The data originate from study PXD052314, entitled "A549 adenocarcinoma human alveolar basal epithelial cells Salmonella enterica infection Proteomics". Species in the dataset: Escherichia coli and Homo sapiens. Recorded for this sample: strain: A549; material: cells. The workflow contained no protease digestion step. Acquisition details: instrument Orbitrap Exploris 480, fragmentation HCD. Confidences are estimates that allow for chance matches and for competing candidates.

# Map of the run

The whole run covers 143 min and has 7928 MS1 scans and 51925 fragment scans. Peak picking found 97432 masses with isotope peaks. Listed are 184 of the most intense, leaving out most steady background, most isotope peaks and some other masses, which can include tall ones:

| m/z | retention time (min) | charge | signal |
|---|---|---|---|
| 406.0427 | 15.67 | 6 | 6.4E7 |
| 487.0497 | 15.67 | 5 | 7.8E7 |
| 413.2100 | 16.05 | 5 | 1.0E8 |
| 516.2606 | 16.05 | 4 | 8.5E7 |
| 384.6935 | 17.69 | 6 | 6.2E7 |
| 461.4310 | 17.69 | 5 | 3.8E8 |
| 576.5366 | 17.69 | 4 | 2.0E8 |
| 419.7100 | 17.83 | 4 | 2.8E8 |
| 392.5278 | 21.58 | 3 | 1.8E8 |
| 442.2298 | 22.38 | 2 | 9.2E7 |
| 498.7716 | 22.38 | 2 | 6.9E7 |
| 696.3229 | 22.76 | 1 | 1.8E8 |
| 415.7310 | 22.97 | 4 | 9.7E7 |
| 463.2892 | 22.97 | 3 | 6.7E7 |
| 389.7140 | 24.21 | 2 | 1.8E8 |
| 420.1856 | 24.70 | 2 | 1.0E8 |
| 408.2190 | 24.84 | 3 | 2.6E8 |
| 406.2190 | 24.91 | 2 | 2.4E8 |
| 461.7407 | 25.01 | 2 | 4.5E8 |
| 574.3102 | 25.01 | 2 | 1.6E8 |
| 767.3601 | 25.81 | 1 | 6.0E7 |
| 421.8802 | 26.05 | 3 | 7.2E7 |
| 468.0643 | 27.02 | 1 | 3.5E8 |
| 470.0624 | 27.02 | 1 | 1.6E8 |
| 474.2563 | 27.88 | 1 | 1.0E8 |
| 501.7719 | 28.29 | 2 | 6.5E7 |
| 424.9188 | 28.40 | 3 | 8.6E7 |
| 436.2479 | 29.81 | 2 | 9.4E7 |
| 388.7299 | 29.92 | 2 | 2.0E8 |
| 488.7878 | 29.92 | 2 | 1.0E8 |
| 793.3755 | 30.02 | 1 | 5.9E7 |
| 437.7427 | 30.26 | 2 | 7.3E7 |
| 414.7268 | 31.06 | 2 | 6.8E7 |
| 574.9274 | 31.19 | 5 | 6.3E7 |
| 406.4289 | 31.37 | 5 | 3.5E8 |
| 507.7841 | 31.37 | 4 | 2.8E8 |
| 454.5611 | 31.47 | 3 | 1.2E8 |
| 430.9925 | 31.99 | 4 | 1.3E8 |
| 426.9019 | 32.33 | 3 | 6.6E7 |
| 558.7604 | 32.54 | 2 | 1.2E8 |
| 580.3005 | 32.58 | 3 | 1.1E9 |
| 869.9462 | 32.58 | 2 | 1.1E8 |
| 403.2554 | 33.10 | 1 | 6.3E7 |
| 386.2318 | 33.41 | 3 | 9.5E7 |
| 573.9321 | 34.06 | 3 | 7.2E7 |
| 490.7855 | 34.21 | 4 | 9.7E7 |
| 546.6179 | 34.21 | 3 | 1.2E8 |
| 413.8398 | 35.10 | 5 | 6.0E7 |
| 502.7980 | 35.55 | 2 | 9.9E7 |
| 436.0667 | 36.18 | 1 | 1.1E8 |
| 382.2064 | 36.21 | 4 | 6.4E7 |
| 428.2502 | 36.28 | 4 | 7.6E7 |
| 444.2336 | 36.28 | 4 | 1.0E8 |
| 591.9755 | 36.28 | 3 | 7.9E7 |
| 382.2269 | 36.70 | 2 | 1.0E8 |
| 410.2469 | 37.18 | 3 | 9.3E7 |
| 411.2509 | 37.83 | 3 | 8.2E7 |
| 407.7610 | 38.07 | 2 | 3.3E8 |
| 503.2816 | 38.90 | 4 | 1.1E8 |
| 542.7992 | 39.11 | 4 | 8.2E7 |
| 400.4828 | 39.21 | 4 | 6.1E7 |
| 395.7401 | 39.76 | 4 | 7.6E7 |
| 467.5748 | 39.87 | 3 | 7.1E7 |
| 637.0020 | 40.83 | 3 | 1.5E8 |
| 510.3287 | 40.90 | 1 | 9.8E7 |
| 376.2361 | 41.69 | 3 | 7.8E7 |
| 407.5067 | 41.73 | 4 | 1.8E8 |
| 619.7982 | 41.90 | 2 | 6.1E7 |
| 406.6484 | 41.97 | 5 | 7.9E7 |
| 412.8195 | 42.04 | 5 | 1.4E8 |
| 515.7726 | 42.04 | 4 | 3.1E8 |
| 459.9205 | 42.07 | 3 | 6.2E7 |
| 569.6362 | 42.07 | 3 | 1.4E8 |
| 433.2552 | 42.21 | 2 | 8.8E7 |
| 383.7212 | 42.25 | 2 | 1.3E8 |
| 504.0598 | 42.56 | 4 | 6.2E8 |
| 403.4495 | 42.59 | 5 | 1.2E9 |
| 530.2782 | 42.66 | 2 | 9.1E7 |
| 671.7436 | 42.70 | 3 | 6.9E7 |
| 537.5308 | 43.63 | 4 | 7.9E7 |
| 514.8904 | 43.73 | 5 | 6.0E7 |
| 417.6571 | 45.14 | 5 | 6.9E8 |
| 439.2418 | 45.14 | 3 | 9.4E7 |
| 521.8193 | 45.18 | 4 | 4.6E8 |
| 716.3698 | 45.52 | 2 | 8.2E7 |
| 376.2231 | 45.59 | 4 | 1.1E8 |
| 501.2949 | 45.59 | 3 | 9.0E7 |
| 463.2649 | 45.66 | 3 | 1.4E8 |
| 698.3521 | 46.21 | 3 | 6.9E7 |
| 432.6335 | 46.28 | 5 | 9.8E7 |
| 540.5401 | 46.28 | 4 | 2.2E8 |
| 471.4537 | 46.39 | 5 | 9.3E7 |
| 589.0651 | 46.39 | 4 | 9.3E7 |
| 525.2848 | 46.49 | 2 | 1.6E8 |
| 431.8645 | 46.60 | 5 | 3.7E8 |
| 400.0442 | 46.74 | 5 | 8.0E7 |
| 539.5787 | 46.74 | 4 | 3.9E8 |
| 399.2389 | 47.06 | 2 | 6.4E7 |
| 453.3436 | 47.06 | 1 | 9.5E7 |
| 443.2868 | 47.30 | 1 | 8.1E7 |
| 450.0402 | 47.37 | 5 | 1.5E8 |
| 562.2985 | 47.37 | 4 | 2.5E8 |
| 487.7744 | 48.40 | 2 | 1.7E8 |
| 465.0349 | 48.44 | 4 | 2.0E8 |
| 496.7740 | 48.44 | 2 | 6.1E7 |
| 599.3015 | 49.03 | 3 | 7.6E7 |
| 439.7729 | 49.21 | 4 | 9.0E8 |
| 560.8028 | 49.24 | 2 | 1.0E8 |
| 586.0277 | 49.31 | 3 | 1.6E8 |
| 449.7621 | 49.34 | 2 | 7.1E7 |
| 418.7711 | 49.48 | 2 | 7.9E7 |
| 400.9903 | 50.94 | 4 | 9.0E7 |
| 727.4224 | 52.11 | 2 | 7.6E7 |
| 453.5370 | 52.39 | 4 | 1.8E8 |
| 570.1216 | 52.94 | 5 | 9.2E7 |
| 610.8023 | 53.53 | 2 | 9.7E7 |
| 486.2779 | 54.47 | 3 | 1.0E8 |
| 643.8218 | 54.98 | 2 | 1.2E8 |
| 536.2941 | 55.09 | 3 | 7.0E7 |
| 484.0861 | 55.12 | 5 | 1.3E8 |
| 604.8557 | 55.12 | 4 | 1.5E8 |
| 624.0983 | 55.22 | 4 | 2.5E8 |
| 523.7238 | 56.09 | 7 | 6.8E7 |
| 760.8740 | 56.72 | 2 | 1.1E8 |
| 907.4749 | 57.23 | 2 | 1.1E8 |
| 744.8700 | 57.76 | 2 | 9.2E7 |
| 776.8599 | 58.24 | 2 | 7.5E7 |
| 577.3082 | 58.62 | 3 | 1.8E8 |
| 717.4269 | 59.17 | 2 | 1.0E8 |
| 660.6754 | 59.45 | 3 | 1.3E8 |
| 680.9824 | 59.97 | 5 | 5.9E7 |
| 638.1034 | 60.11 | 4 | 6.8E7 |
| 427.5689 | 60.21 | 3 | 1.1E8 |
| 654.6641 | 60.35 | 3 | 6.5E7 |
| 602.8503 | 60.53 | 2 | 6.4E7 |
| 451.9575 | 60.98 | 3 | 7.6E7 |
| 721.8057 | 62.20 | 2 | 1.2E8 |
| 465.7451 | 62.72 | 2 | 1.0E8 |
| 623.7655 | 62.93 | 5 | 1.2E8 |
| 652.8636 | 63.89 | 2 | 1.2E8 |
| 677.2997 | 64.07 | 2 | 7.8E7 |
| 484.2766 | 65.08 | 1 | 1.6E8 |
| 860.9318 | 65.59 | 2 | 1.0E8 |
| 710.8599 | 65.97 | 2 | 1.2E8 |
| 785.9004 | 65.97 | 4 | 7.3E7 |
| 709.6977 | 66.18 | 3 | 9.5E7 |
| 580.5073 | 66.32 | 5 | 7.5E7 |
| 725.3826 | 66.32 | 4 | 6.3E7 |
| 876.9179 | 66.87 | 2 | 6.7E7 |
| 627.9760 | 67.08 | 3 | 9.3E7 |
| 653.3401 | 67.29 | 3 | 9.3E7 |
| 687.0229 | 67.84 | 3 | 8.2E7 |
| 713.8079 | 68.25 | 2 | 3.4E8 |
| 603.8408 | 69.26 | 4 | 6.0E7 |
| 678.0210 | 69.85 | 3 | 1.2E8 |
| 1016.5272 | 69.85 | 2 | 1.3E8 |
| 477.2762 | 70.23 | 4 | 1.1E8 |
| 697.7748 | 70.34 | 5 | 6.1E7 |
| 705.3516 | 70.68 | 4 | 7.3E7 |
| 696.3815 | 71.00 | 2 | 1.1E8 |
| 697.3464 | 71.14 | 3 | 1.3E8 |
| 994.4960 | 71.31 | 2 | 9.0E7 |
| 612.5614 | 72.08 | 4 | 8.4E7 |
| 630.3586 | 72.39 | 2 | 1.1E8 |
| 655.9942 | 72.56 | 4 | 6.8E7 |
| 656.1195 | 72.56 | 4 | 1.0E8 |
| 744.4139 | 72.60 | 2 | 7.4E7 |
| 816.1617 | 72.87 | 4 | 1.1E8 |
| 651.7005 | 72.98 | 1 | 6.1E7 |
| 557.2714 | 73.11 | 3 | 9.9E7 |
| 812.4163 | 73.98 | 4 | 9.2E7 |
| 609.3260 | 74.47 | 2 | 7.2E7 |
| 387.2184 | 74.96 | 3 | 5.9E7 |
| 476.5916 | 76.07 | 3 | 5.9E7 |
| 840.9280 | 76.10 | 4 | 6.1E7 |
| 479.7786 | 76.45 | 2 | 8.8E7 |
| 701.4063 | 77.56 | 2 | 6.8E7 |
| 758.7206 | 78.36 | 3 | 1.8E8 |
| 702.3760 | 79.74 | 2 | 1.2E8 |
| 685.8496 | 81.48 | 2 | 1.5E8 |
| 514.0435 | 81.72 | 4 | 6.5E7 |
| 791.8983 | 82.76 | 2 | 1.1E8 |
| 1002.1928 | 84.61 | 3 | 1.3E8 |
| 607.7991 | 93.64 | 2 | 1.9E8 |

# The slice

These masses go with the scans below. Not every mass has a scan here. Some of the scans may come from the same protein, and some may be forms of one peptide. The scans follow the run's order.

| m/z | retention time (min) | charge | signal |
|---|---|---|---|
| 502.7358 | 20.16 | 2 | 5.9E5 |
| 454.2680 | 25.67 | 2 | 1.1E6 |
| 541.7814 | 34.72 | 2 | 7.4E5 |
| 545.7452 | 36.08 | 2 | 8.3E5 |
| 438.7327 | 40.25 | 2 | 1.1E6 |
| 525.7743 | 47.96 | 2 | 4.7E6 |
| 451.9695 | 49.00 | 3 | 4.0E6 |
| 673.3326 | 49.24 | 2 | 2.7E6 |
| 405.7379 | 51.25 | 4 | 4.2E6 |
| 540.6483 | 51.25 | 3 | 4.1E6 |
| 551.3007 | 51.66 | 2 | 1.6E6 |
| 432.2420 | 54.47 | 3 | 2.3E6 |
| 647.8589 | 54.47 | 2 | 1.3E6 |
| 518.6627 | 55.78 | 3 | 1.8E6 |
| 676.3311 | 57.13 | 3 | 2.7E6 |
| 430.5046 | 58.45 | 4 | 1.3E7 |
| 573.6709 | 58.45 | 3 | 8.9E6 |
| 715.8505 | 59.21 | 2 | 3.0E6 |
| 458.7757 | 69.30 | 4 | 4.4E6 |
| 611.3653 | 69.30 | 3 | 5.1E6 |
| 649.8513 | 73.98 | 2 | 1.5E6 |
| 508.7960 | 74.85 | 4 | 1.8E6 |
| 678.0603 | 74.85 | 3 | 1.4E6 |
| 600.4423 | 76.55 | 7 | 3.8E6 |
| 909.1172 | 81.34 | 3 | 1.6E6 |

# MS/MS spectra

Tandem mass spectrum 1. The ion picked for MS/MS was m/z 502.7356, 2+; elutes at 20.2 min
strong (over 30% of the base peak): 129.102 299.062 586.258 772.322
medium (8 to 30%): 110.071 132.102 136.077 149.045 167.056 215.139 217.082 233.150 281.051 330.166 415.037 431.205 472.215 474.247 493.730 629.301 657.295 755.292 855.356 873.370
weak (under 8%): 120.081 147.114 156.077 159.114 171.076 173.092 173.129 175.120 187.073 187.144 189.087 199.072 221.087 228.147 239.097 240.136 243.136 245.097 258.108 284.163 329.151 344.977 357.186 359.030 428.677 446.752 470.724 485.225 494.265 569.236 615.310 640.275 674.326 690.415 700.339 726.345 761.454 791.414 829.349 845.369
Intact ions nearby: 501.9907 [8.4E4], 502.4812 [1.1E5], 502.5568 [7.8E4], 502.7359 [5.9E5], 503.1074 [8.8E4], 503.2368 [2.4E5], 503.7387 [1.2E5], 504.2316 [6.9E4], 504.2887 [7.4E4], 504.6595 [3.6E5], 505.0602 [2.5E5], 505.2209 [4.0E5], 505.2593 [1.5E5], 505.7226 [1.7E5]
Best candidate: RAEDNADTL
ID confidence: 99%
Other contenders: none in contention
Protein: Proliferating cell nuclear antigen (PCNA, P12004)
Fragment assignments:
* 132.102 = y_1
* 187.073 = AD internal
* 189.087 = DT-CO internal
* 199.072 = DT-H2O internal
* 215.139 = y_2-H2O
* 217.082 = DT internal
* 228.147 = b_2
* 233.150 = y_2
* 329.151 = b_6²⁺
* 330.166 = y_3-H2O
* 357.186 = b_3
* 428.677 = b_8-NH3²⁺
* 472.215 = b_4
* 493.730 = prec-H2O²⁺
* 569.236 = b_5-NH3
* 586.258 = b_5
* 629.301 = a_6
* 657.295 = b_6
* 755.292 = b_7-NH3
* 772.322 = b_7
* 855.356 = b_8-H2O
* 873.370 = b_8

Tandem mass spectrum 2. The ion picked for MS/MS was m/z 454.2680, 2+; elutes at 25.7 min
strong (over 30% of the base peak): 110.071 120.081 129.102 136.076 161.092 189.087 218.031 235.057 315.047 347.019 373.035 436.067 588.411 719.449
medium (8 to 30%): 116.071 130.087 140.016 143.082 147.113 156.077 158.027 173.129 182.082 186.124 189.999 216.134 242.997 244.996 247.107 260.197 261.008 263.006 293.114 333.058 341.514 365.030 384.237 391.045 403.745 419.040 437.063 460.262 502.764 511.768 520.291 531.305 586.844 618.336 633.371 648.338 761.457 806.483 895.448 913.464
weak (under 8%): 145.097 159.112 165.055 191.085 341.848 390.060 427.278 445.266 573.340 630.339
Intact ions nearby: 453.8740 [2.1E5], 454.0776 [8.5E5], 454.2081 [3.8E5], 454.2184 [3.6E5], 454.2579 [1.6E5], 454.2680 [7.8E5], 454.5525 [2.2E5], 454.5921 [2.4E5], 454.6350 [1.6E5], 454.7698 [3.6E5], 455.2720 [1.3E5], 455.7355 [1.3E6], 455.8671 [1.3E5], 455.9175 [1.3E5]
Best candidate: TSMSKILK
ID confidence: 99%
Other contenders: none in contention
Protein: Proliferating cell nuclear antigen (PCNA, P12004)
Fragment assignments:
* 129.102 = y_1-H2O
* 130.087 = y_1-NH3
* 147.113 = y_1
* 161.092 = a_2
* 189.087 = b_2
* 260.197 = y_2
* 403.745 = y_7²⁺
* 445.266 = prec-H2O²⁺
* 588.411 = y_5
* 648.338 = b_6
* 719.449 = y_6
* 806.483 = y_7
Probable second peptide in the scan: RLNFSHGTHEY/3 at m/z 454.22, with y_1 182.082, b_3 384.237, b_4 531.305, b_5 618.336, b_8 913.464

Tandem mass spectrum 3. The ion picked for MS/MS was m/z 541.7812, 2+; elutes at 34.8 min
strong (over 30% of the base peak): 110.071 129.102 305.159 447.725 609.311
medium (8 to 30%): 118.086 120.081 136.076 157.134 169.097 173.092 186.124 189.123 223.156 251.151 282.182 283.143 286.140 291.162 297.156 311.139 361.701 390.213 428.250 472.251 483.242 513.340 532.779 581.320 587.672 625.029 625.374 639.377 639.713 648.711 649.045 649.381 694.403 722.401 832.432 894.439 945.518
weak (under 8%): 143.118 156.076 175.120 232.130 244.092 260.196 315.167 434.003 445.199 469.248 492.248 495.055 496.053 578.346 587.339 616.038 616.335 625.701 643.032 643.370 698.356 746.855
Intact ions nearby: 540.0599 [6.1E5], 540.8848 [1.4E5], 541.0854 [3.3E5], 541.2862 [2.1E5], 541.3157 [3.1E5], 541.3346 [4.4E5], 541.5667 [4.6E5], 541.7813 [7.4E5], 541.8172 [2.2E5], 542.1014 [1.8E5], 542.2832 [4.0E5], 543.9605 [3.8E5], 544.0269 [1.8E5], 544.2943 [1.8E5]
Best candidate: RDLSHIGDAV
ID confidence: 99%
Other contenders: none in contention
Protein: Proliferating cell nuclear antigen (PCNA, P12004)
Fragment assignments:
* 110.071 = Imm-H
* 118.086 = y_1
* 189.123 = y_2
* 223.156 = HI-CO internal
* 244.092 = GDA internal
* 251.151 = HI internal
* 286.140 = y_3-H2O
* 297.156 = y_6-H2O²⁺
* 305.159 = b_5²⁺
* 361.701 = b_6²⁺
* 390.213 = b_7²⁺
* 447.725 = b_8²⁺
* 472.251 = b_4
* 483.242 = b_9²⁺
* 532.779 = prec-H2O²⁺
* 581.320 = a_5
* 609.311 = b_5
* 694.403 = a_6
* 722.401 = b_6
* 894.439 = b_8

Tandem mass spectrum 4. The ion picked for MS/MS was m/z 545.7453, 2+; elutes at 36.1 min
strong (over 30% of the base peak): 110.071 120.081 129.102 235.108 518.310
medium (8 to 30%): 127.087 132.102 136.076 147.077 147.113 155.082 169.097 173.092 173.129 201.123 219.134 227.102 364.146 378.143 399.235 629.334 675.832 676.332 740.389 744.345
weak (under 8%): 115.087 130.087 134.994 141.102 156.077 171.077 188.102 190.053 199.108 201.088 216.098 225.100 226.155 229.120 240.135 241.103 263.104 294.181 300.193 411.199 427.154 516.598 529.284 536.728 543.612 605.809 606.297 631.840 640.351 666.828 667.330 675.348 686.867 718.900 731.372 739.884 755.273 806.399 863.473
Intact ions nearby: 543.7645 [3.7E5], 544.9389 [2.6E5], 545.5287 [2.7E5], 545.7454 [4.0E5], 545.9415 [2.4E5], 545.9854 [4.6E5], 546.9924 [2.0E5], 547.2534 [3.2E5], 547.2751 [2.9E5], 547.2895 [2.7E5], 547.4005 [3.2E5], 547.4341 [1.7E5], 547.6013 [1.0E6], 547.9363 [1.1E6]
Best candidate: QSMDSSHVSL
ID confidence: 99%
Other contenders: none in contention
Protein: Proliferating cell nuclear antigen (PCNA, P12004)
Fragment assignments:
* 110.071 = Imm-H
* 132.102 = y_1
* 188.102 = a_2
* 201.123 = y_2-H2O
* 216.098 = b_2
* 219.134 = y_2
* 300.193 = y_3-H2O
* 378.143 = b_7-H2O²⁺
* 744.345 = y_7
* 755.273 = b_7-H2O

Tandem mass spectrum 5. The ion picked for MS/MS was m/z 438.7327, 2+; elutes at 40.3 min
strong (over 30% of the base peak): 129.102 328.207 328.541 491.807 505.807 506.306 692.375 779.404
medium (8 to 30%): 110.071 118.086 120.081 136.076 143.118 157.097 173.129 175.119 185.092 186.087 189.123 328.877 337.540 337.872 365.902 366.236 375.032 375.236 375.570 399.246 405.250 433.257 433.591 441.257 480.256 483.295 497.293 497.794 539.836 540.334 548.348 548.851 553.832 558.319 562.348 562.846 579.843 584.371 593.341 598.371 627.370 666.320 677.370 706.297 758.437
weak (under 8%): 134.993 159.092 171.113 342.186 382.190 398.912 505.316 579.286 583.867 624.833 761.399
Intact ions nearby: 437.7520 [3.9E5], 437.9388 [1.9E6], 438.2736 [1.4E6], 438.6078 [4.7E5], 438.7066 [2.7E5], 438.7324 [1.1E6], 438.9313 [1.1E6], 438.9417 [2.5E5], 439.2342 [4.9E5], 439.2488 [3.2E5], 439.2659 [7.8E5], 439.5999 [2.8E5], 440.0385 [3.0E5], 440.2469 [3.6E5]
Best candidate: PSGEFARI
ID confidence: 90%
Other contenders: none in contention
Protein: Proliferating cell nuclear antigen (PCNA, P12004)
Fragment assignments:
* 120.081 = Imm-F
* 157.097 = a_2
* 185.092 = b_2
* 506.306 = y_4
* 692.375 = y_6
* 761.399 = y_7-H2O
* 779.404 = y_7

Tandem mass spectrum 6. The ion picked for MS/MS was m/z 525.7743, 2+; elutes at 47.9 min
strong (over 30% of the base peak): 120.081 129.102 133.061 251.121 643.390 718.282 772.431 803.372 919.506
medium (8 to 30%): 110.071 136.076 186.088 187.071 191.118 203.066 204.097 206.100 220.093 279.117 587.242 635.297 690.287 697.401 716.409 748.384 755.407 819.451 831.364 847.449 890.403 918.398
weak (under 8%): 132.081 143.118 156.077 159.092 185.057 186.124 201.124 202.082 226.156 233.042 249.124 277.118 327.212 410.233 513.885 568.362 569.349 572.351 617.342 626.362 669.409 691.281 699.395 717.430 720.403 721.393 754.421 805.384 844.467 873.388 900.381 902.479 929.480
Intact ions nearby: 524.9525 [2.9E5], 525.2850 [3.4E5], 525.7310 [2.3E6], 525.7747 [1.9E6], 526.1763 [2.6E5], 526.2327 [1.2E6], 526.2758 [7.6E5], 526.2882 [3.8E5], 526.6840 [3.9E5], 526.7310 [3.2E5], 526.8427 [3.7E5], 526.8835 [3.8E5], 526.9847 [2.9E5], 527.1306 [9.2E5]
Best candidate: MFEARLVQG
ID confidence: 99%
Other contenders: none in contention
Protein: Proliferating cell nuclear antigen (PCNA, P12004)
Fragment assignments:
* 120.081 = Imm-F
* 186.088 = y_2-H2O
* 187.071 = y_2-NH3
* 204.097 = y_2
* 249.124 = FE-CO internal
* 251.121 = a_2
* 277.118 = FE internal
* 279.117 = b_2
* 572.351 = y_5
* 626.362 = y_6-NH3
* 635.297 = b_5
* 643.390 = y_6
* 748.384 = b_6
* 754.421 = y_7-H2O
* 755.407 = y_7-NH3
* 772.431 = y_7
* 819.451 = a_7
* 847.449 = b_7
* 902.479 = y_8-NH3
* 919.506 = y_8

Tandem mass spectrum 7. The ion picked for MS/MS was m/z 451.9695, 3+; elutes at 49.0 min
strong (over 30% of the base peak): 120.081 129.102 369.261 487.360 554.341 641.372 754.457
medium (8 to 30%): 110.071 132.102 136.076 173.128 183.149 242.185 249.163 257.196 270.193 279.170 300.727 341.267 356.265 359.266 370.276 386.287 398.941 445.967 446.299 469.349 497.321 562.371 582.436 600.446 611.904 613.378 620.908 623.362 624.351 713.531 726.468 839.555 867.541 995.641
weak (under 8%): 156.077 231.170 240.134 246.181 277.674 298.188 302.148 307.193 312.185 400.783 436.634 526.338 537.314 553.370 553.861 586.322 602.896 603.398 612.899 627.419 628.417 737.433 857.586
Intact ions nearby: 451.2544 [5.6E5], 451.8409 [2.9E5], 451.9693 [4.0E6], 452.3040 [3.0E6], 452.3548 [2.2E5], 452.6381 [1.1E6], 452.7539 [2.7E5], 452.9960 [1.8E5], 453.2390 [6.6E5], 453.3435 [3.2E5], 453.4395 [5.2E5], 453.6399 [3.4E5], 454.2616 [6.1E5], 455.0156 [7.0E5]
Best candidate: RLVQGSILKKVL
ID confidence: 99%
Other contenders: none in contention
Protein: Proliferating cell nuclear antigen (PCNA, P12004)
Fragment assignments:
* 132.102 = y_1
* 231.170 = y_2
* 242.185 = LK internal
* 249.163 = b_4²⁺
* 257.196 = KK internal
* 270.193 = b_2
* 277.674 = b_5²⁺
* 300.727 = y_5²⁺
* 312.185 = b_6-H2O²⁺
* 341.267 = a_3
* 356.265 = KKV internal
* 359.266 = y_3
* 369.261 = b_3
* 400.783 = y_7²⁺
* 445.967 = prec-H2O³⁺
* 446.299 = prec-H2O³⁺ M+1
* 469.349 = y_4-H2O
* 487.360 = y_4
* 497.321 = b_4
* 537.314 = b_5-NH3
* 553.370 = b_10-H2O²⁺
* 553.861 = b_10-NH3²⁺
* 554.341 = b_5
* 562.371 = b_10²⁺
* 600.446 = y_5
* 602.896 = b_11-H2O²⁺
* 611.904 = b_11²⁺
* 613.378 = a_6
* 623.362 = b_6-H2O
* 624.351 = b_6-NH3
* 641.372 = b_6
* 713.531 = y_6
* 737.433 = b_7-NH3
* 754.457 = b_7
* 857.586 = y_8
* 867.541 = b_8
* 995.641 = b_9

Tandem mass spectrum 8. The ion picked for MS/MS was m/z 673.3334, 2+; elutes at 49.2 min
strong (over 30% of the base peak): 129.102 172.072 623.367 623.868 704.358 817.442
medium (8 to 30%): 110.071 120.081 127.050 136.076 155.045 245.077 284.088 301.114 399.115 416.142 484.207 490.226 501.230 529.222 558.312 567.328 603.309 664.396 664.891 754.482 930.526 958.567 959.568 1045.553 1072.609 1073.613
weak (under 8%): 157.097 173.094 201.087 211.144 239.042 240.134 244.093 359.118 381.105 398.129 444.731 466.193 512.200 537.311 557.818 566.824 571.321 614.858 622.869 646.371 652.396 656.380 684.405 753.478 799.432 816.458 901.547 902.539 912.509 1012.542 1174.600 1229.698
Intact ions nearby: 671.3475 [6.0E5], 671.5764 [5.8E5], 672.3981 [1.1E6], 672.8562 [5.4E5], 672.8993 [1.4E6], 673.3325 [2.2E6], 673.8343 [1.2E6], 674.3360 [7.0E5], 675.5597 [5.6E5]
Best candidate: GNEDIITLRAED
ID confidence: 99%
Other contenders: none in contention
Protein: Proliferating cell nuclear antigen (PCNA, P12004)
Fragment assignments:
* 155.045 = b_2-NH3
* 172.072 = b_2
* 173.094 = AE-CO internal
* 201.087 = AE internal
* 244.093 = NE internal
* 245.077 = y_2-H2O
* 284.088 = b_3-NH3
* 301.114 = b_3
* 359.118 = NED internal
* 398.129 = b_4-H2O
* 399.115 = b_4-NH3
* 416.142 = b_4
* 490.226 = y_4
* 501.230 = a_5
* 512.200 = b_5-NH3
* 529.222 = b_5
* 603.309 = y_5
* 704.358 = y_6
* 799.432 = y_7-H2O
* 817.442 = y_7
* 912.509 = y_8-H2O
* 930.526 = y_8
* 1012.542 = b_9
* 1045.553 = y_9
* 1174.600 = y_10

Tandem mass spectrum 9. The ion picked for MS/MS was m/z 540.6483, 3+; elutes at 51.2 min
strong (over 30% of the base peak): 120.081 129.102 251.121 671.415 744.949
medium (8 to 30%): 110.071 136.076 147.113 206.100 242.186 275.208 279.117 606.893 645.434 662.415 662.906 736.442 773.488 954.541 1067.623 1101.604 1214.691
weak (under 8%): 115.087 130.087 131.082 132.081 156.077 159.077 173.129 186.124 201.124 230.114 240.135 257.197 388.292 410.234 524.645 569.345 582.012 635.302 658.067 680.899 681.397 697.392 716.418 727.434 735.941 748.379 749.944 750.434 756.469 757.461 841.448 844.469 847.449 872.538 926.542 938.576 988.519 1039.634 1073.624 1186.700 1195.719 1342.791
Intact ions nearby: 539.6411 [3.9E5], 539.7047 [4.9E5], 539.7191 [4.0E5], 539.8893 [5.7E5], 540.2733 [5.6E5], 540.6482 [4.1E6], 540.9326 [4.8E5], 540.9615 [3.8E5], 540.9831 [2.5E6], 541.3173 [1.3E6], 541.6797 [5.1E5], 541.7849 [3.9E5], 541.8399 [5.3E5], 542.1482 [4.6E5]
Compared with scan 6, this peptide measures about 569.39 Da heavier. The peaks in common include that scan's b_2, b_5, b_6 and b_7. Shifted by that mass: that scan's y_2 to 773.488 (y_7 here).
Best candidate: MFEARLVQGSILKK
ID confidence: 99%
Other contenders: none in contention
Protein: Proliferating cell nuclear antigen (PCNA, P12004)
Fragment assignments:
* 120.081 = Imm-F
* 129.102 = y_1-H2O
* 130.087 = y_1-NH3
* 147.113 = y_1
* 173.129 = SI-CO internal
* 201.124 = SI internal
* 242.186 = LK internal
* 251.121 = a_2
* 257.197 = y_2-H2O
* 275.208 = y_2
* 279.117 = b_2
* 388.292 = y_3
* 606.893 = y_11²⁺
* 635.302 = b_5
* 645.434 = y_6
* 662.415 = y_12-H2O²⁺
* 662.906 = y_12-NH3²⁺
* 671.415 = y_12²⁺
* 735.941 = y_13-H2O²⁺
* 736.442 = y_13-NH3²⁺
* 744.949 = y_13²⁺
* 748.379 = b_6
* 756.469 = y_7-NH3
* 773.488 = y_7
* 847.449 = b_7

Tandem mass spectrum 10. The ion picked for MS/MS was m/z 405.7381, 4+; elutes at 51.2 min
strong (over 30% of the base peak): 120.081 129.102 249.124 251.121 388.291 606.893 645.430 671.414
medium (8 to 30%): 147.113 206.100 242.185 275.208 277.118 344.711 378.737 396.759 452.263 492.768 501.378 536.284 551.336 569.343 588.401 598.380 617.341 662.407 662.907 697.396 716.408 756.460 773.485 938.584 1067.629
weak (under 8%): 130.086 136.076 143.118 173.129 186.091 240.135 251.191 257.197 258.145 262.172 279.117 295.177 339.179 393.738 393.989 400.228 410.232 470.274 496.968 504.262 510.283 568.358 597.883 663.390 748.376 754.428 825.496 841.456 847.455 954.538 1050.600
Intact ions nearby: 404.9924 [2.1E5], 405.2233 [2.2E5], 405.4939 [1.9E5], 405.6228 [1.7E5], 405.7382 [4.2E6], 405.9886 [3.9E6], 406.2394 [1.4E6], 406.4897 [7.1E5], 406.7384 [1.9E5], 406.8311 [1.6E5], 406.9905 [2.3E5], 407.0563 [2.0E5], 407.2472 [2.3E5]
The same neutral mass as scan 9, in a different charge state and at about the same time. Shared peaks include scan 9's b_7, y_1, y_2, y_3, y_6, y_7, y_11²⁺ and y_12²⁺.
Best candidate: MFEARLVQGSILKK
ID confidence: 99%
Other contenders: none in contention
Protein: Proliferating cell nuclear antigen (PCNA, P12004)
Fragment assignments:
* 120.081 = Imm-F
* 129.102 = y_1-H2O
* 130.086 = y_1-NH3
* 147.113 = y_1
* 240.135 = GSI-H2O internal
* 242.185 = LK internal
* 249.124 = FE-CO internal
* 251.121 = a_2
* 251.191 = y_4²⁺
* 257.197 = y_2-H2O
* 258.145 = GSI internal
* 275.208 = y_2
* 277.118 = FE internal
* 279.117 = b_2
* 378.737 = y_7-NH3²⁺
* 388.291 = y_3
* 470.274 = EARL internal
* 496.968 = y_13³⁺
* 501.378 = y_4
* 597.883 = y_11-H2O²⁺
* 598.380 = y_11-NH3²⁺
* 606.893 = y_11²⁺
* 645.430 = y_6
* 662.407 = y_12-H2O²⁺
* 662.907 = y_12-NH3²⁺
* 671.414 = y_12²⁺
* 748.376 = b_6
* 756.460 = y_7-NH3
* 773.485 = y_7
* 847.455 = b_7

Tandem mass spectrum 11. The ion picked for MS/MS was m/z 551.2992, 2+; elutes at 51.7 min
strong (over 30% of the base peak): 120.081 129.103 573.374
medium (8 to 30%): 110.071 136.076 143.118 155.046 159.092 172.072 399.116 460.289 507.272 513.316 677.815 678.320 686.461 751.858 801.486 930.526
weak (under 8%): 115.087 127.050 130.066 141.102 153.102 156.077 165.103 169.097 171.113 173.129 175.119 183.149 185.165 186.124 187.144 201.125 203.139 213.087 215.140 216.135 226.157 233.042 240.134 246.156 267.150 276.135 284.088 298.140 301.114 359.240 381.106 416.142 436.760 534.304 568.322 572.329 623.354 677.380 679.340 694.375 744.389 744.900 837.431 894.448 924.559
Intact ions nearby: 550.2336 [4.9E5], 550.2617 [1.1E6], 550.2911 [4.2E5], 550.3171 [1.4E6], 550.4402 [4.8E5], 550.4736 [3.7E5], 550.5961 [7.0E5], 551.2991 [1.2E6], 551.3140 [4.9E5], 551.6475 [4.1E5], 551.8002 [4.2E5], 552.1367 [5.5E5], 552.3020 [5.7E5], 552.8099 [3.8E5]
Compared with scan 8, this peptide measures about 244.07 Da lighter. Shared peaks include that scan's b_2, b_3 and b_4. Shifted by that mass: scan 8's y_4 to 246.156 (y_2 here), y_5 to 359.240 (y_3 here), y_6 to 460.289 (y_4 here), y_7 to 573.374 (y_5 here), y_8 to 686.461 (y_6 here).
Best candidate: GNEDIITLRA
ID confidence: 99%
Other contenders: none in contention
Protein: Proliferating cell nuclear antigen (PCNA, P12004)
Fragment assignments:
* 155.046 = b_2-NH3
* 172.072 = b_2
* 246.156 = y_2
* 284.088 = b_3-NH3
* 301.114 = b_3
* 359.240 = y_3
* 399.116 = b_4-NH3
* 416.142 = b_4
* 460.289 = y_4
* 573.374 = y_5
* 686.461 = y_6
* 801.486 = y_7
* 930.526 = y_8

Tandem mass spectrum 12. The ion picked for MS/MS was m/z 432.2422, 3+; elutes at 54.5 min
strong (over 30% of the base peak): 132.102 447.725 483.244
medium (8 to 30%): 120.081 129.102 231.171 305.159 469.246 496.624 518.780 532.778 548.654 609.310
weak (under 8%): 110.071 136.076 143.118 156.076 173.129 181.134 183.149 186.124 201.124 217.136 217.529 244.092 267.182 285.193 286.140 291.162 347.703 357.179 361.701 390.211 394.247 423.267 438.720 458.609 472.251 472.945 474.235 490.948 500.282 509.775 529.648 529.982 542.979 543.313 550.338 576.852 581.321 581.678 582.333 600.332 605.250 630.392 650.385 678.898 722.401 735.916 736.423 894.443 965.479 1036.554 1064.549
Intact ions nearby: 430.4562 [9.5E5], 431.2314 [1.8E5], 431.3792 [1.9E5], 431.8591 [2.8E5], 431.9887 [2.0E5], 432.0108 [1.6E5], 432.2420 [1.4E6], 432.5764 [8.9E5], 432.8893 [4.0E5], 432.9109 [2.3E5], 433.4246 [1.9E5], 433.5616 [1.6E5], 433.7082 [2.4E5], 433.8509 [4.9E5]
Relative to scan 3, this peptide measures about 212.16 Da heavier. Recurring here: scan 3's b_5, b_5²⁺, b_6, b_6²⁺, b_7²⁺, b_8, b_8²⁺ and b_9²⁺.
Best candidate: RDLSHIGDAVVI
ID confidence: 99%
Other contenders: none in contention
Protein: Proliferating cell nuclear antigen (PCNA, P12004)
Fragment assignments:
* 110.071 = Imm-H
* 132.102 = y_1
* 173.129 = LS-CO internal
* 201.124 = LS internal
* 231.171 = y_2
* 244.092 = GDA internal
* 286.140 = IGD internal
* 305.159 = b_5²⁺
* 357.179 = IGDA internal
* 361.701 = b_6²⁺
* 390.211 = b_7²⁺
* 438.720 = b_8-H2O²⁺
* 447.725 = b_8²⁺
* 472.251 = b_4
* 474.235 = b_9-H2O²⁺
* 483.244 = b_9²⁺
* 532.778 = b_10²⁺
* 609.310 = b_5
* 722.401 = b_6
* 894.443 = b_8
* 965.479 = b_9
* 1036.554 = a_10
* 1064.549 = b_10

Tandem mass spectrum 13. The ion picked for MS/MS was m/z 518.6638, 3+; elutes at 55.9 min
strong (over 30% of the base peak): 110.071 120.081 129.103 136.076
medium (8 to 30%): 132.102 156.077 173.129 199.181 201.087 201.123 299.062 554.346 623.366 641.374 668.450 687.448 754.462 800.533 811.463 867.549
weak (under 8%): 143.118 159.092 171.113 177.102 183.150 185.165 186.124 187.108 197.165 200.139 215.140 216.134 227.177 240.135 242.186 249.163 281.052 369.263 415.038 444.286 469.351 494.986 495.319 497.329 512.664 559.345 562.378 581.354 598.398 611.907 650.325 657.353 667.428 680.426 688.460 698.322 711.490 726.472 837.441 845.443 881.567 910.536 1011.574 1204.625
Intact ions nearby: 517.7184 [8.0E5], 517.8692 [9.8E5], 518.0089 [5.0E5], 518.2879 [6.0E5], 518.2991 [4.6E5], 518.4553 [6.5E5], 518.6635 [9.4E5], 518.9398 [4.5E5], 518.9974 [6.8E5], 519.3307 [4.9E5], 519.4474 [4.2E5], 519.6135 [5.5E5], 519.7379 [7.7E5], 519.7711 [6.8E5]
Relative to scan 7, this peptide measures about 200.08 Da heavier. Shared peaks include that scan's b_4, b_4²⁺, b_5, b_6, b_7, b_8, b_10²⁺ and b_11²⁺. Moved by the same mass: scan 7's y_3 to 559.345 (y_5 here), y_4 to 687.448 (y_6 here), y_5 to 800.533 (y_7 here).
Best candidate: RLVQGSILKKVLEA
ID confidence: 99%
Other contenders: none in contention
Protein: Proliferating cell nuclear antigen (PCNA, P12004)
Fragment assignments:
* 201.087 = y_2-H2O
* 249.163 = b_4²⁺
* 369.263 = b_3
* 469.351 = LKKV internal
* 497.329 = b_4
* 512.664 = prec-H2O³⁺
* 554.346 = b_5
* 559.345 = y_5
* 562.378 = b_10²⁺
* 611.907 = b_11²⁺
* 623.366 = b_6-H2O
* 641.374 = b_6
* 668.450 = b_12²⁺
* 687.448 = y_6
* 726.472 = a_7
* 754.462 = b_7
* 800.533 = y_7
* 867.549 = b_8

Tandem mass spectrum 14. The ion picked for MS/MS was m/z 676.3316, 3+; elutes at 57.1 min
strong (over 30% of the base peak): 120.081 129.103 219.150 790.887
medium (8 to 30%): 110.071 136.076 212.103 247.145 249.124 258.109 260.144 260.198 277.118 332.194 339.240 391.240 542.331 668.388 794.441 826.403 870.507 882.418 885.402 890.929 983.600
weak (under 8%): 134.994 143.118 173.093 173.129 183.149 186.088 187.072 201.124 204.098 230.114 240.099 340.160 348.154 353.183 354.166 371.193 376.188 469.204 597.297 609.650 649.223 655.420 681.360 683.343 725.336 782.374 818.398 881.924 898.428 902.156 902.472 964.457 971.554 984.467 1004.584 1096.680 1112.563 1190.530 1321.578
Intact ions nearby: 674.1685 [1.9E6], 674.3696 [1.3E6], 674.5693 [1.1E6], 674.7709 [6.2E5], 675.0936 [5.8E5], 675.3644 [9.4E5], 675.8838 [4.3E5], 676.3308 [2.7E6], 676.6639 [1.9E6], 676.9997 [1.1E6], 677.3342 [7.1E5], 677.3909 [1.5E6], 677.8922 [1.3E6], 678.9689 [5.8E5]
Best candidate: VFEAPNQEKVSDYEMKL
ID confidence: 99%
Other contenders: none in contention
Protein: Proliferating cell nuclear antigen (PCNA, P12004)
Fragment assignments:
* 120.081 = Imm-F
* 136.076 = Imm-Y
* 212.103 = PN internal
* 219.150 = a_2
* 230.114 = QE-CO internal
* 240.099 = QE-H2O internal
* 247.145 = b_2
* 249.124 = FE-CO internal
* 258.109 = QE internal
* 260.144 = MK internal
* 260.198 = y_2
* 277.118 = FE internal
* 340.160 = PNQ internal
* 348.154 = FEA internal
* 376.188 = b_3
* 391.240 = y_3
* 469.204 = PNQE internal
* 597.297 = PNQEK internal
* 683.343 = y_5
* 782.374 = y_13-NH3²⁺
* 790.887 = y_13²⁺
* 826.403 = y_14²⁺
* 881.924 = y_15-H2O²⁺
* 882.418 = y_15-NH3²⁺
* 885.402 = y_7
* 890.929 = y_15²⁺
* 964.457 = y_16²⁺
* 984.467 = y_8
* 1112.563 = y_9

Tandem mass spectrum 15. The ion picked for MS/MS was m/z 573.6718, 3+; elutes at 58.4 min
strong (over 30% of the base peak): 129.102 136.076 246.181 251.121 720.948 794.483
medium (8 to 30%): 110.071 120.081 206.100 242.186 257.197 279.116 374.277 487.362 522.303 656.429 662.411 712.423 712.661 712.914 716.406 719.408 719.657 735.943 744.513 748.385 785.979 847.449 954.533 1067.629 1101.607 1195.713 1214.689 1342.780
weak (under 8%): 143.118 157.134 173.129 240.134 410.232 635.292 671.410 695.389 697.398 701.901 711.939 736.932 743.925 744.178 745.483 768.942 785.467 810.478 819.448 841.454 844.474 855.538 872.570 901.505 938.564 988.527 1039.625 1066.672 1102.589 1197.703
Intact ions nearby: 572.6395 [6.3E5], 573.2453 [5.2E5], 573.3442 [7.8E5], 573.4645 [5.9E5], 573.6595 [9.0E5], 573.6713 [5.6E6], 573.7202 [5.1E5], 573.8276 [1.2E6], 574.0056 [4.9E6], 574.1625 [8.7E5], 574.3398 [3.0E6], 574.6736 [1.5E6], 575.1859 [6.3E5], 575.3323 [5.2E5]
Relative to scan 10, the neutral mass is about 99.07 Da heavier. Shared peaks include that scan's b_2, b_6 and b_7. Shifted by that mass, divided by the ion's charge: that scan's y_1 to 246.181 (y_2 here), y_2 to 374.277 (y_3 here), y_3 to 487.362 (y_4 here), y_11²⁺ to 656.429 (y_12²⁺ here), y_12²⁺ to 720.948 (y_13²⁺ here).
Best candidate: MFEARLVQGSILKKV
ID confidence: 99%
Other contenders: none in contention
Protein: Proliferating cell nuclear antigen (PCNA, P12004)
Fragment assignments:
* 120.081 = Imm-F
* 242.186 = LK internal
* 246.181 = y_2
* 251.121 = a_2
* 257.197 = KK internal
* 279.116 = b_2
* 374.277 = y_3
* 487.362 = y_4
* 635.292 = b_5
* 656.429 = y_12²⁺
* 711.939 = y_13-H2O²⁺
* 720.948 = y_13²⁺
* 748.385 = b_6
* 785.467 = y_14-H2O²⁺
* 785.979 = y_14-NH3²⁺
* 794.483 = y_14²⁺
* 847.449 = b_7
* 855.538 = y_8-NH3

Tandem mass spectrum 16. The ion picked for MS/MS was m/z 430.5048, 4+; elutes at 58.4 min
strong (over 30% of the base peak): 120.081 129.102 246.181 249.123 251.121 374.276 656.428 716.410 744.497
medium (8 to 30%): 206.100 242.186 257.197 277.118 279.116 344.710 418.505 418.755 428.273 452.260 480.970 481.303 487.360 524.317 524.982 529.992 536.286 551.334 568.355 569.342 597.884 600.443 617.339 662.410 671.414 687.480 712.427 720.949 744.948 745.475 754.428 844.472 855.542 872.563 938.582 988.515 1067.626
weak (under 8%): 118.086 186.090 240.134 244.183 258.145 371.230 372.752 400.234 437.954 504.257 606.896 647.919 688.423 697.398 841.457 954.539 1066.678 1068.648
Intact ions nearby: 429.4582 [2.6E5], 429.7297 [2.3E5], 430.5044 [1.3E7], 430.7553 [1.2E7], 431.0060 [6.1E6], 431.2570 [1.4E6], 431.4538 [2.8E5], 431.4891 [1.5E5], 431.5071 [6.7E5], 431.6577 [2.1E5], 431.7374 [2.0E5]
The same neutral mass as scan 15, in a different charge state and at about the same time. Recurring here: that scan's b_2, y_2, y_3, y_4, y_12²⁺ and y_13²⁺.
Best candidate: MFEARLVQGSILKKV
ID confidence: 99%
Other contenders: none in contention
Protein: Proliferating cell nuclear antigen (PCNA, P12004)
Fragment assignments:
* 118.086 = y_1
* 120.081 = Imm-F
* 240.134 = GSI-H2O internal
* 242.186 = LK internal
* 244.183 = y_4²⁺
* 246.181 = y_2
* 249.123 = FE-CO internal
* 251.121 = a_2
* 257.197 = KK internal
* 258.145 = GSI internal
* 277.118 = FE internal
* 279.116 = b_2
* 371.230 = GSIL internal
* 372.752 = y_7²⁺
* 374.276 = y_3
* 428.273 = y_8-NH3²⁺
* 437.954 = y_12³⁺
* 480.970 = y_13³⁺
* 481.303 = y_13³⁺ M+1
* 487.360 = y_4
* 504.257 = FEAR internal
* 529.992 = y_14³⁺
* 600.443 = y_5
* 647.919 = y_12-NH3²⁺
* 656.428 = y_12²⁺
* 687.480 = y_6
* 720.949 = y_13²⁺
* 744.497 = y_7
* 872.563 = y_8

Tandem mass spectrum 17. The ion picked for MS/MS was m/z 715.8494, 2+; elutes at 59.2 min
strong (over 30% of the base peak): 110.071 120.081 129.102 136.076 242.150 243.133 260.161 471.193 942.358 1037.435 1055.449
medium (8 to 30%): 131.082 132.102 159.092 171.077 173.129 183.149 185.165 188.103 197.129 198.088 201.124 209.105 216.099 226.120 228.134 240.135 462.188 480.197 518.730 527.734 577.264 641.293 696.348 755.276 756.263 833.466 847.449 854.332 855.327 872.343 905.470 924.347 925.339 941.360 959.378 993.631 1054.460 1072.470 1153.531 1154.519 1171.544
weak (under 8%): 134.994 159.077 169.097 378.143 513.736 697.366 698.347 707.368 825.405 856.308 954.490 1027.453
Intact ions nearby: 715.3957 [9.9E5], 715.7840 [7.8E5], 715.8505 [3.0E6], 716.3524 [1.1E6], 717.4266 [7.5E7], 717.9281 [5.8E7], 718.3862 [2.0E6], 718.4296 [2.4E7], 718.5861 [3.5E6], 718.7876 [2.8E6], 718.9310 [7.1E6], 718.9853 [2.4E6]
Best candidate: QSMDSSHVSLVQL
ID confidence: 99%
Other contenders: none in contention
Protein: Proliferating cell nuclear antigen (PCNA, P12004)
Fragment assignments:
* 110.071 = Imm-H
* 132.102 = y_1
* 173.129 = SL-CO internal
* 188.103 = a_2
* 198.088 = b_2-H2O
* 201.124 = SL internal
* 216.099 = b_2
* 228.134 = VQ internal
* 242.150 = y_2-H2O
* 243.133 = y_2-NH3
* 260.161 = y_2
* 378.143 = b_7-H2O²⁺
* 471.193 = b_9-H2O²⁺
* 480.197 = b_9²⁺
* 527.734 = b_10-H2O²⁺
* 577.264 = b_11-H2O²⁺
* 641.293 = b_12-H2O²⁺
* 755.276 = b_7-H2O
* 756.263 = b_7-NH3
* 855.327 = b_8-NH3
* 872.343 = b_8
* 942.358 = b_9-NH3
* 959.378 = b_9
* 1054.460 = b_10-H2O
* 1055.449 = b_10-NH3
* 1072.470 = b_10
* 1153.531 = b_11-H2O
* 1154.519 = b_11-NH3
* 1171.544 = b_11

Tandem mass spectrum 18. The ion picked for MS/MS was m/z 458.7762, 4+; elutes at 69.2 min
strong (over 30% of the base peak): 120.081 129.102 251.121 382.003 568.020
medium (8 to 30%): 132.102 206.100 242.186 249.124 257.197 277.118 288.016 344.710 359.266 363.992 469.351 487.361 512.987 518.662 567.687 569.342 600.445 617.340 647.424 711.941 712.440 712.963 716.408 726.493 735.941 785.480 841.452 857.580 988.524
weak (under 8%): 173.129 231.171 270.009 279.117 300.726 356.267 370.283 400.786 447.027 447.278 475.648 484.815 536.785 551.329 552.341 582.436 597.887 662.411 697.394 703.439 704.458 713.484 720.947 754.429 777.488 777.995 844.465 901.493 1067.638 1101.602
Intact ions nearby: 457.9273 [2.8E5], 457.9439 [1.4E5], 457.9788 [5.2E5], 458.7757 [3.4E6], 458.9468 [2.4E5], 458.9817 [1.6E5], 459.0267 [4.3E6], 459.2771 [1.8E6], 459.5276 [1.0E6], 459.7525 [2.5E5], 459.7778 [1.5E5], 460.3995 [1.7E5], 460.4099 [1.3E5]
Compared with scan 15, the neutral mass is about 113.08 Da heavier. The peaks in common include that scan's b_2. Shifted by that mass, divided by the ion's charge: that scan's y_2 to 359.266 (y_3 here), y_3 to 487.361 (y_4 here), y_4 to 600.445 (y_5 here), y_12²⁺ to 712.963 (y_13²⁺ here), y_13²⁺ to 777.488 (y_14²⁺ here).
Best candidate: MFEARLVQGSILKKVL
ID confidence: 99%
Other contenders: none in contention
Protein: Proliferating cell nuclear antigen (PCNA, P12004)
Fragment assignments:
* 120.081 = Imm-F
* 132.102 = y_1
* 231.171 = y_2
* 251.121 = a_2
* 279.117 = b_2
* 300.726 = y_5²⁺
* 356.267 = KKV internal
* 359.266 = y_3
* 370.283 = LKK internal
* 400.786 = y_7²⁺
* 469.351 = y_4-H2O
* 475.648 = y_13³⁺
* 484.815 = y_9-NH3²⁺
* 487.361 = y_4
* 518.662 = y_14³⁺
* 567.687 = y_15³⁺
* 568.020 = y_15³⁺ M+1
* 600.445 = y_5
* 704.458 = y_13-NH3²⁺
* 712.963 = y_13²⁺
* 777.488 = y_14²⁺
* 777.995 = y_14²⁺ M+1
* 857.580 = y_8

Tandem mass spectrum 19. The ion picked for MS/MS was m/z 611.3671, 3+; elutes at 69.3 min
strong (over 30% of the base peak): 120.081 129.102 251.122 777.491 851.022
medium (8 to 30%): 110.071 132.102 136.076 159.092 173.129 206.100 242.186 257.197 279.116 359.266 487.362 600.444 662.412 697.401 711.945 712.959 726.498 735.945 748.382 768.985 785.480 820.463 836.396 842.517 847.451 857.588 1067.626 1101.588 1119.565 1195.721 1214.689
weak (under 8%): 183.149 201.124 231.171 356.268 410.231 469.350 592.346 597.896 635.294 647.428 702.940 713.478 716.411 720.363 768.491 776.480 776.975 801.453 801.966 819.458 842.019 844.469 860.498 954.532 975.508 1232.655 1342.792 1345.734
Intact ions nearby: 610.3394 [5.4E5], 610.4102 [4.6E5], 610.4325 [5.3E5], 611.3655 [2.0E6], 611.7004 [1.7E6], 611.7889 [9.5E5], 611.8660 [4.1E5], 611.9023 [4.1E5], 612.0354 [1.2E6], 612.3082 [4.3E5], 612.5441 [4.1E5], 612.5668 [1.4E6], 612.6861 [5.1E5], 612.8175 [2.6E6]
Same neutral mass as scan 18, at another charge and at about the same time. The peaks in common include that scan's y_1, y_2, y_3, y_4, y_5, y_8, y_13²⁺ and y_14²⁺.
Best candidate: MFEARLVQGSILKKVL
ID confidence: 99%
Other contenders: none in contention
Protein: Proliferating cell nuclear antigen (PCNA, P12004)
Fragment assignments:
* 120.081 = Imm-F
* 132.102 = y_1
* 173.129 = SI-CO internal
* 201.124 = SI internal
* 231.171 = y_2
* 242.186 = LK internal
* 251.122 = a_2
* 257.197 = KK internal
* 279.116 = b_2
* 356.268 = KKV internal
* 359.266 = y_3
* 469.350 = y_4-H2O
* 487.362 = y_4
* 600.444 = y_5
* 635.294 = b_5
* 712.959 = y_13²⁺
* 748.382 = b_6
* 768.491 = y_14-H2O²⁺
* 768.985 = y_14-NH3²⁺
* 777.491 = y_14²⁺
* 801.453 = b_14²⁺
* 819.458 = a_7
* 842.019 = y_15-H2O²⁺
* 842.517 = y_15-NH3²⁺
* 847.451 = b_7
* 851.022 = y_15²⁺
* 857.588 = y_8
* 975.508 = b_8
* 1119.565 = b_10
* 1232.655 = b_11
* 1345.734 = b_12

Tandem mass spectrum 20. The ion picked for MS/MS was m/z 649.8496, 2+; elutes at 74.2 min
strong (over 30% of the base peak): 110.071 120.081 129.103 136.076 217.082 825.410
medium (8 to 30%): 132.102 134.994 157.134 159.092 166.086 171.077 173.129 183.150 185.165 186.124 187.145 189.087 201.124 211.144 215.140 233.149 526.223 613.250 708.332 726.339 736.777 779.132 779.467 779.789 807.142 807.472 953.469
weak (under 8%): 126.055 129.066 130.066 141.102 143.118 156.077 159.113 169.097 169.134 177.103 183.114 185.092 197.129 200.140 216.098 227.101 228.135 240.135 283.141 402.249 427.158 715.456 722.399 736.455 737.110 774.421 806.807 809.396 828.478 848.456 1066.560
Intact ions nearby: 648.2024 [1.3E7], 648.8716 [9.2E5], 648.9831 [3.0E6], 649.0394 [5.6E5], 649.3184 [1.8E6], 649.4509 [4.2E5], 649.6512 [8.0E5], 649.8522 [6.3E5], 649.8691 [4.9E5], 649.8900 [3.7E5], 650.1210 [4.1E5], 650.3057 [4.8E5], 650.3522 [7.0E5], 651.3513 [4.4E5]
Best candidate: DSSHVSLVQLTL
ID confidence: 99%
Other contenders: none in contention
Protein: Proliferating cell nuclear antigen (PCNA, P12004)
Fragment assignments:
* 110.071 = Imm-H
* 132.102 = y_1
* 215.140 = y_2-H2O
* 233.149 = y_2
* 427.158 = b_4
* 526.223 = b_5
* 613.250 = b_6
* 708.332 = b_7-H2O
* 726.339 = b_7
* 825.410 = b_8
* 953.469 = b_9
* 1066.560 = b_10

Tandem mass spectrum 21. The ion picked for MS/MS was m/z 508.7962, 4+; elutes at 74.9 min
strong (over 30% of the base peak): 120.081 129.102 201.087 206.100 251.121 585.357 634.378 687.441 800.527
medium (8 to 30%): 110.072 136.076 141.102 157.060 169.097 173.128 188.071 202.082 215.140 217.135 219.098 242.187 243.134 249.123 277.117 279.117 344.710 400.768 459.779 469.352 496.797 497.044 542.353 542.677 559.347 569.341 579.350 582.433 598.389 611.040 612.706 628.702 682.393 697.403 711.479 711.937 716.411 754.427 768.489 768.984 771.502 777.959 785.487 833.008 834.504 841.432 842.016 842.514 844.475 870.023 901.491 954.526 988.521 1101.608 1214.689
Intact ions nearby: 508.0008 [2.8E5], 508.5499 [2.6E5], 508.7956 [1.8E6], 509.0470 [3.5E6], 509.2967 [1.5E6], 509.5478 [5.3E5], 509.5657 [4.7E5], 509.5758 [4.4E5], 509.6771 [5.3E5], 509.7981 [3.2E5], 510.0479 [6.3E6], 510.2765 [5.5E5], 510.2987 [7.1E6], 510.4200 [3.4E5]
Compared with scan 19, the neutral mass is about 200.08 Da heavier. The peaks in common include scan 19's b_2. Shifted by that mass: scan 19's y_3 to 559.347 (y_5 here), y_4 to 687.441 (y_6 here), y_5 to 800.527 (y_7 here).
Best candidate: MFEARLVQGSILKKVLEA
ID confidence: 90%
Other contenders: none in contention
Protein: Proliferating cell nuclear antigen (PCNA, P12004)
Fragment assignments:
* 120.081 = Imm-F
* 201.087 = y_2-H2O
* 215.140 = LE-CO internal
* 219.098 = y_2
* 242.187 = LK internal
* 243.134 = LE internal
* 249.123 = FE-CO internal
* 251.121 = a_2
* 277.117 = FE internal
* 279.117 = b_2
* 400.768 = y_7²⁺
* 469.352 = LKKV internal
* 559.347 = y_5
* 585.357 = y_16³⁺
* 634.378 = y_17³⁺
* 687.441 = y_6
* 768.489 = y_14-H2O²⁺
* 768.984 = y_14-NH3²⁺
* 800.527 = y_7

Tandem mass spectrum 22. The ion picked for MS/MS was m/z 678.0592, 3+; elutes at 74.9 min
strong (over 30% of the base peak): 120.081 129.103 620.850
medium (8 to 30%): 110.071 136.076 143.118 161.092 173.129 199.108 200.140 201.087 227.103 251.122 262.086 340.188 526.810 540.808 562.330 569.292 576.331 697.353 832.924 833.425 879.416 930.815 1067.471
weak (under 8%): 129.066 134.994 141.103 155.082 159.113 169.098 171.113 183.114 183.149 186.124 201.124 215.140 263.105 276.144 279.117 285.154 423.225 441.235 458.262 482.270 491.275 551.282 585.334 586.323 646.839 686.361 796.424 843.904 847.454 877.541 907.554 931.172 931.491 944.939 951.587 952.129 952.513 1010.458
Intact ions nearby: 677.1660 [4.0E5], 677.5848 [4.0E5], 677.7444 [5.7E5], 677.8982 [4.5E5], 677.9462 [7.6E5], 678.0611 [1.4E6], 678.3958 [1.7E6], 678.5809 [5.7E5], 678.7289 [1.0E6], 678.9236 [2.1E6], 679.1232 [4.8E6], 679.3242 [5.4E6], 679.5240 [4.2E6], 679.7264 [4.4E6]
Relative to scan 19, this peptide measures about 200.08 Da heavier. The peaks in common include scan 19's b_2 and b_7. Shifted by that mass, divided by the ion's charge: that scan's y_14²⁺ to 877.541 (y_16²⁺ here).
Best candidate: MFEARLVQGSILKKVLEA
ID confidence: 60%
Other contenders: none in contention
Protein: Proliferating cell nuclear antigen (PCNA, P12004), if the peptide is right
Fragment assignments:
* 120.081 = Imm-F
* 201.087 = y_2-H2O
* 251.122 = a_2
* 279.117 = b_2
* 551.282 = b_10-H2O²⁺
* 847.454 = b_7
* 877.541 = y_16²⁺
* 907.554 = b_16²⁺

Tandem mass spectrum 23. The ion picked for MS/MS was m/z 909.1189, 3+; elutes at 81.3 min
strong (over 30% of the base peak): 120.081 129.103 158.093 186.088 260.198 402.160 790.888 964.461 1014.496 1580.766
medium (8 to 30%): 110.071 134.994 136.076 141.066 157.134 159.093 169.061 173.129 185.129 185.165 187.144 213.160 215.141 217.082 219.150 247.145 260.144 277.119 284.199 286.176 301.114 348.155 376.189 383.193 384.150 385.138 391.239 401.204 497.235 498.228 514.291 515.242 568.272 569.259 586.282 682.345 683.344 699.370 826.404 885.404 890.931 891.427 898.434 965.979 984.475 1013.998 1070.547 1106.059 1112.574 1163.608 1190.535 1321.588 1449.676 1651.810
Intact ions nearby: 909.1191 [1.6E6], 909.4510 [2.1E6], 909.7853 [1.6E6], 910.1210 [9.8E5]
Compared with scan 14, the neutral mass is about 698.36 Da heavier. Recurring here: scan 14's y_5, y_7, y_8, y_9, y_13²⁺, y_14²⁺, y_15²⁺ and y_16²⁺.
Best candidate: NADTLALVFEAPNQEKVSDYEMKL
ID confidence: 99%
Other contenders: none in contention
Protein: Proliferating cell nuclear antigen (PCNA, P12004)
Fragment assignments:
* 120.081 = Imm-F
* 136.076 = Imm-Y
* 157.134 = LA-CO internal
* 158.093 = a_2
* 169.061 = b_2-NH3
* 185.129 = LA internal
* 185.165 = LV-CO internal
* 186.088 = b_2
* 187.144 = TL-CO internal
* 213.160 = LV internal
* 215.141 = TL internal
* 217.082 = DT internal
* 219.150 = VF-CO internal
* 247.145 = VF internal
* 260.144 = MK internal
* 260.198 = y_2
* 277.119 = FE internal
* 284.199 = ALV internal
* 286.176 = TLA internal
* 301.114 = b_3
* 348.155 = FEA internal
* 376.189 = VFE internal
* 384.150 = b_4-H2O
* 385.138 = b_4-NH3
* 391.239 = y_3
* 401.204 = ADTL internal
* 402.160 = b_4
* 497.235 = b_5-H2O
* 498.228 = b_5-NH3
* 515.242 = b_5
* 568.272 = b_6-H2O
* 569.259 = b_6-NH3
* 586.282 = b_6
* 682.345 = b_7-NH3
* 683.344 = y_5
* 699.370 = b_7
* 790.888 = y_13²⁺
* 826.404 = y_14²⁺
* 885.404 = y_7
* 890.931 = y_15²⁺
* 891.427 = y_15²⁺ M+1
* 964.461 = y_16²⁺
* 984.475 = y_8
* 1013.998 = y_17²⁺
* 1014.496 = y_17²⁺ M+1
* 1070.547 = y_18²⁺
* 1106.059 = y_19²⁺
* 1112.574 = y_9
* 1580.766 = y_13
* 1651.810 = y_14

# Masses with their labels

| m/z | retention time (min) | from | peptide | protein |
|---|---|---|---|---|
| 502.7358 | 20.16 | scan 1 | RAEDNADTL | PCNA |
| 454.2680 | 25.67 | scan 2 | TSMSKILK | PCNA |
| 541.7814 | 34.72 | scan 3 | RDLSHIGDAV | PCNA |
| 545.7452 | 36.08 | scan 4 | QSMDSSHVSL | PCNA |
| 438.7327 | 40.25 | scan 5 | PSGEFARI | PCNA |
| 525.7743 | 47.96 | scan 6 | MFEARLVQG | PCNA |
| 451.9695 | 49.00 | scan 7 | RLVQGSILKKVL | PCNA |
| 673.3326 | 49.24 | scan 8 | GNEDIITLRAED | PCNA |
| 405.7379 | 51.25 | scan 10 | MFEARLVQGSILKK | PCNA |
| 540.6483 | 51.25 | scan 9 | MFEARLVQGSILKK | PCNA |
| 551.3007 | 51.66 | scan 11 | GNEDIITLRA | PCNA |
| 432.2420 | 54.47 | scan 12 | RDLSHIGDAVVI | PCNA |
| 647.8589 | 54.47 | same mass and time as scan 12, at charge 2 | RDLSHIGDAVVI | PCNA |
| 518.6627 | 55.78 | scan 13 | RLVQGSILKKVLEA | PCNA |
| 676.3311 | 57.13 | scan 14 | VFEAPNQEKVSDYEMKL | PCNA |
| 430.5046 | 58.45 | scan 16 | MFEARLVQGSILKKV | PCNA |
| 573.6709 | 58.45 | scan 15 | MFEARLVQGSILKKV | PCNA |
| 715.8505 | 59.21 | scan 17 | QSMDSSHVSLVQL | PCNA |
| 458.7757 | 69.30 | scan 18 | MFEARLVQGSILKKVL | PCNA |
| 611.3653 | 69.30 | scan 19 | MFEARLVQGSILKKVL | PCNA |
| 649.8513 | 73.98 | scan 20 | DSSHVSLVQLTL | PCNA |
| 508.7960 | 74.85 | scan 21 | MFEARLVQGSILKKVLEA | PCNA |
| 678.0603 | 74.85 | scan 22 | MFEARLVQGSILKKVLEA (uncertain) | PCNA, if the peptide is right |
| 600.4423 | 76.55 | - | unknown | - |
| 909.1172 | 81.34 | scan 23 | NADTLALVFEAPNQEKVSDYEMKL | PCNA |

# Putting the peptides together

- Scans 1, 2, 3, 4, 5, 6, 7, 8, 9, 10, 11, 12, 13, 14, 15, 16, 17, 18, 19, 20, 21 and 23: 19 peptides of Proliferating cell nuclear antigen (PCNA, P12004). These scans cover residues 1-18, 38-52, 73-80, 83-118, 140-147 and 149-160 of its 261 residues. Scan 22 may belong here too.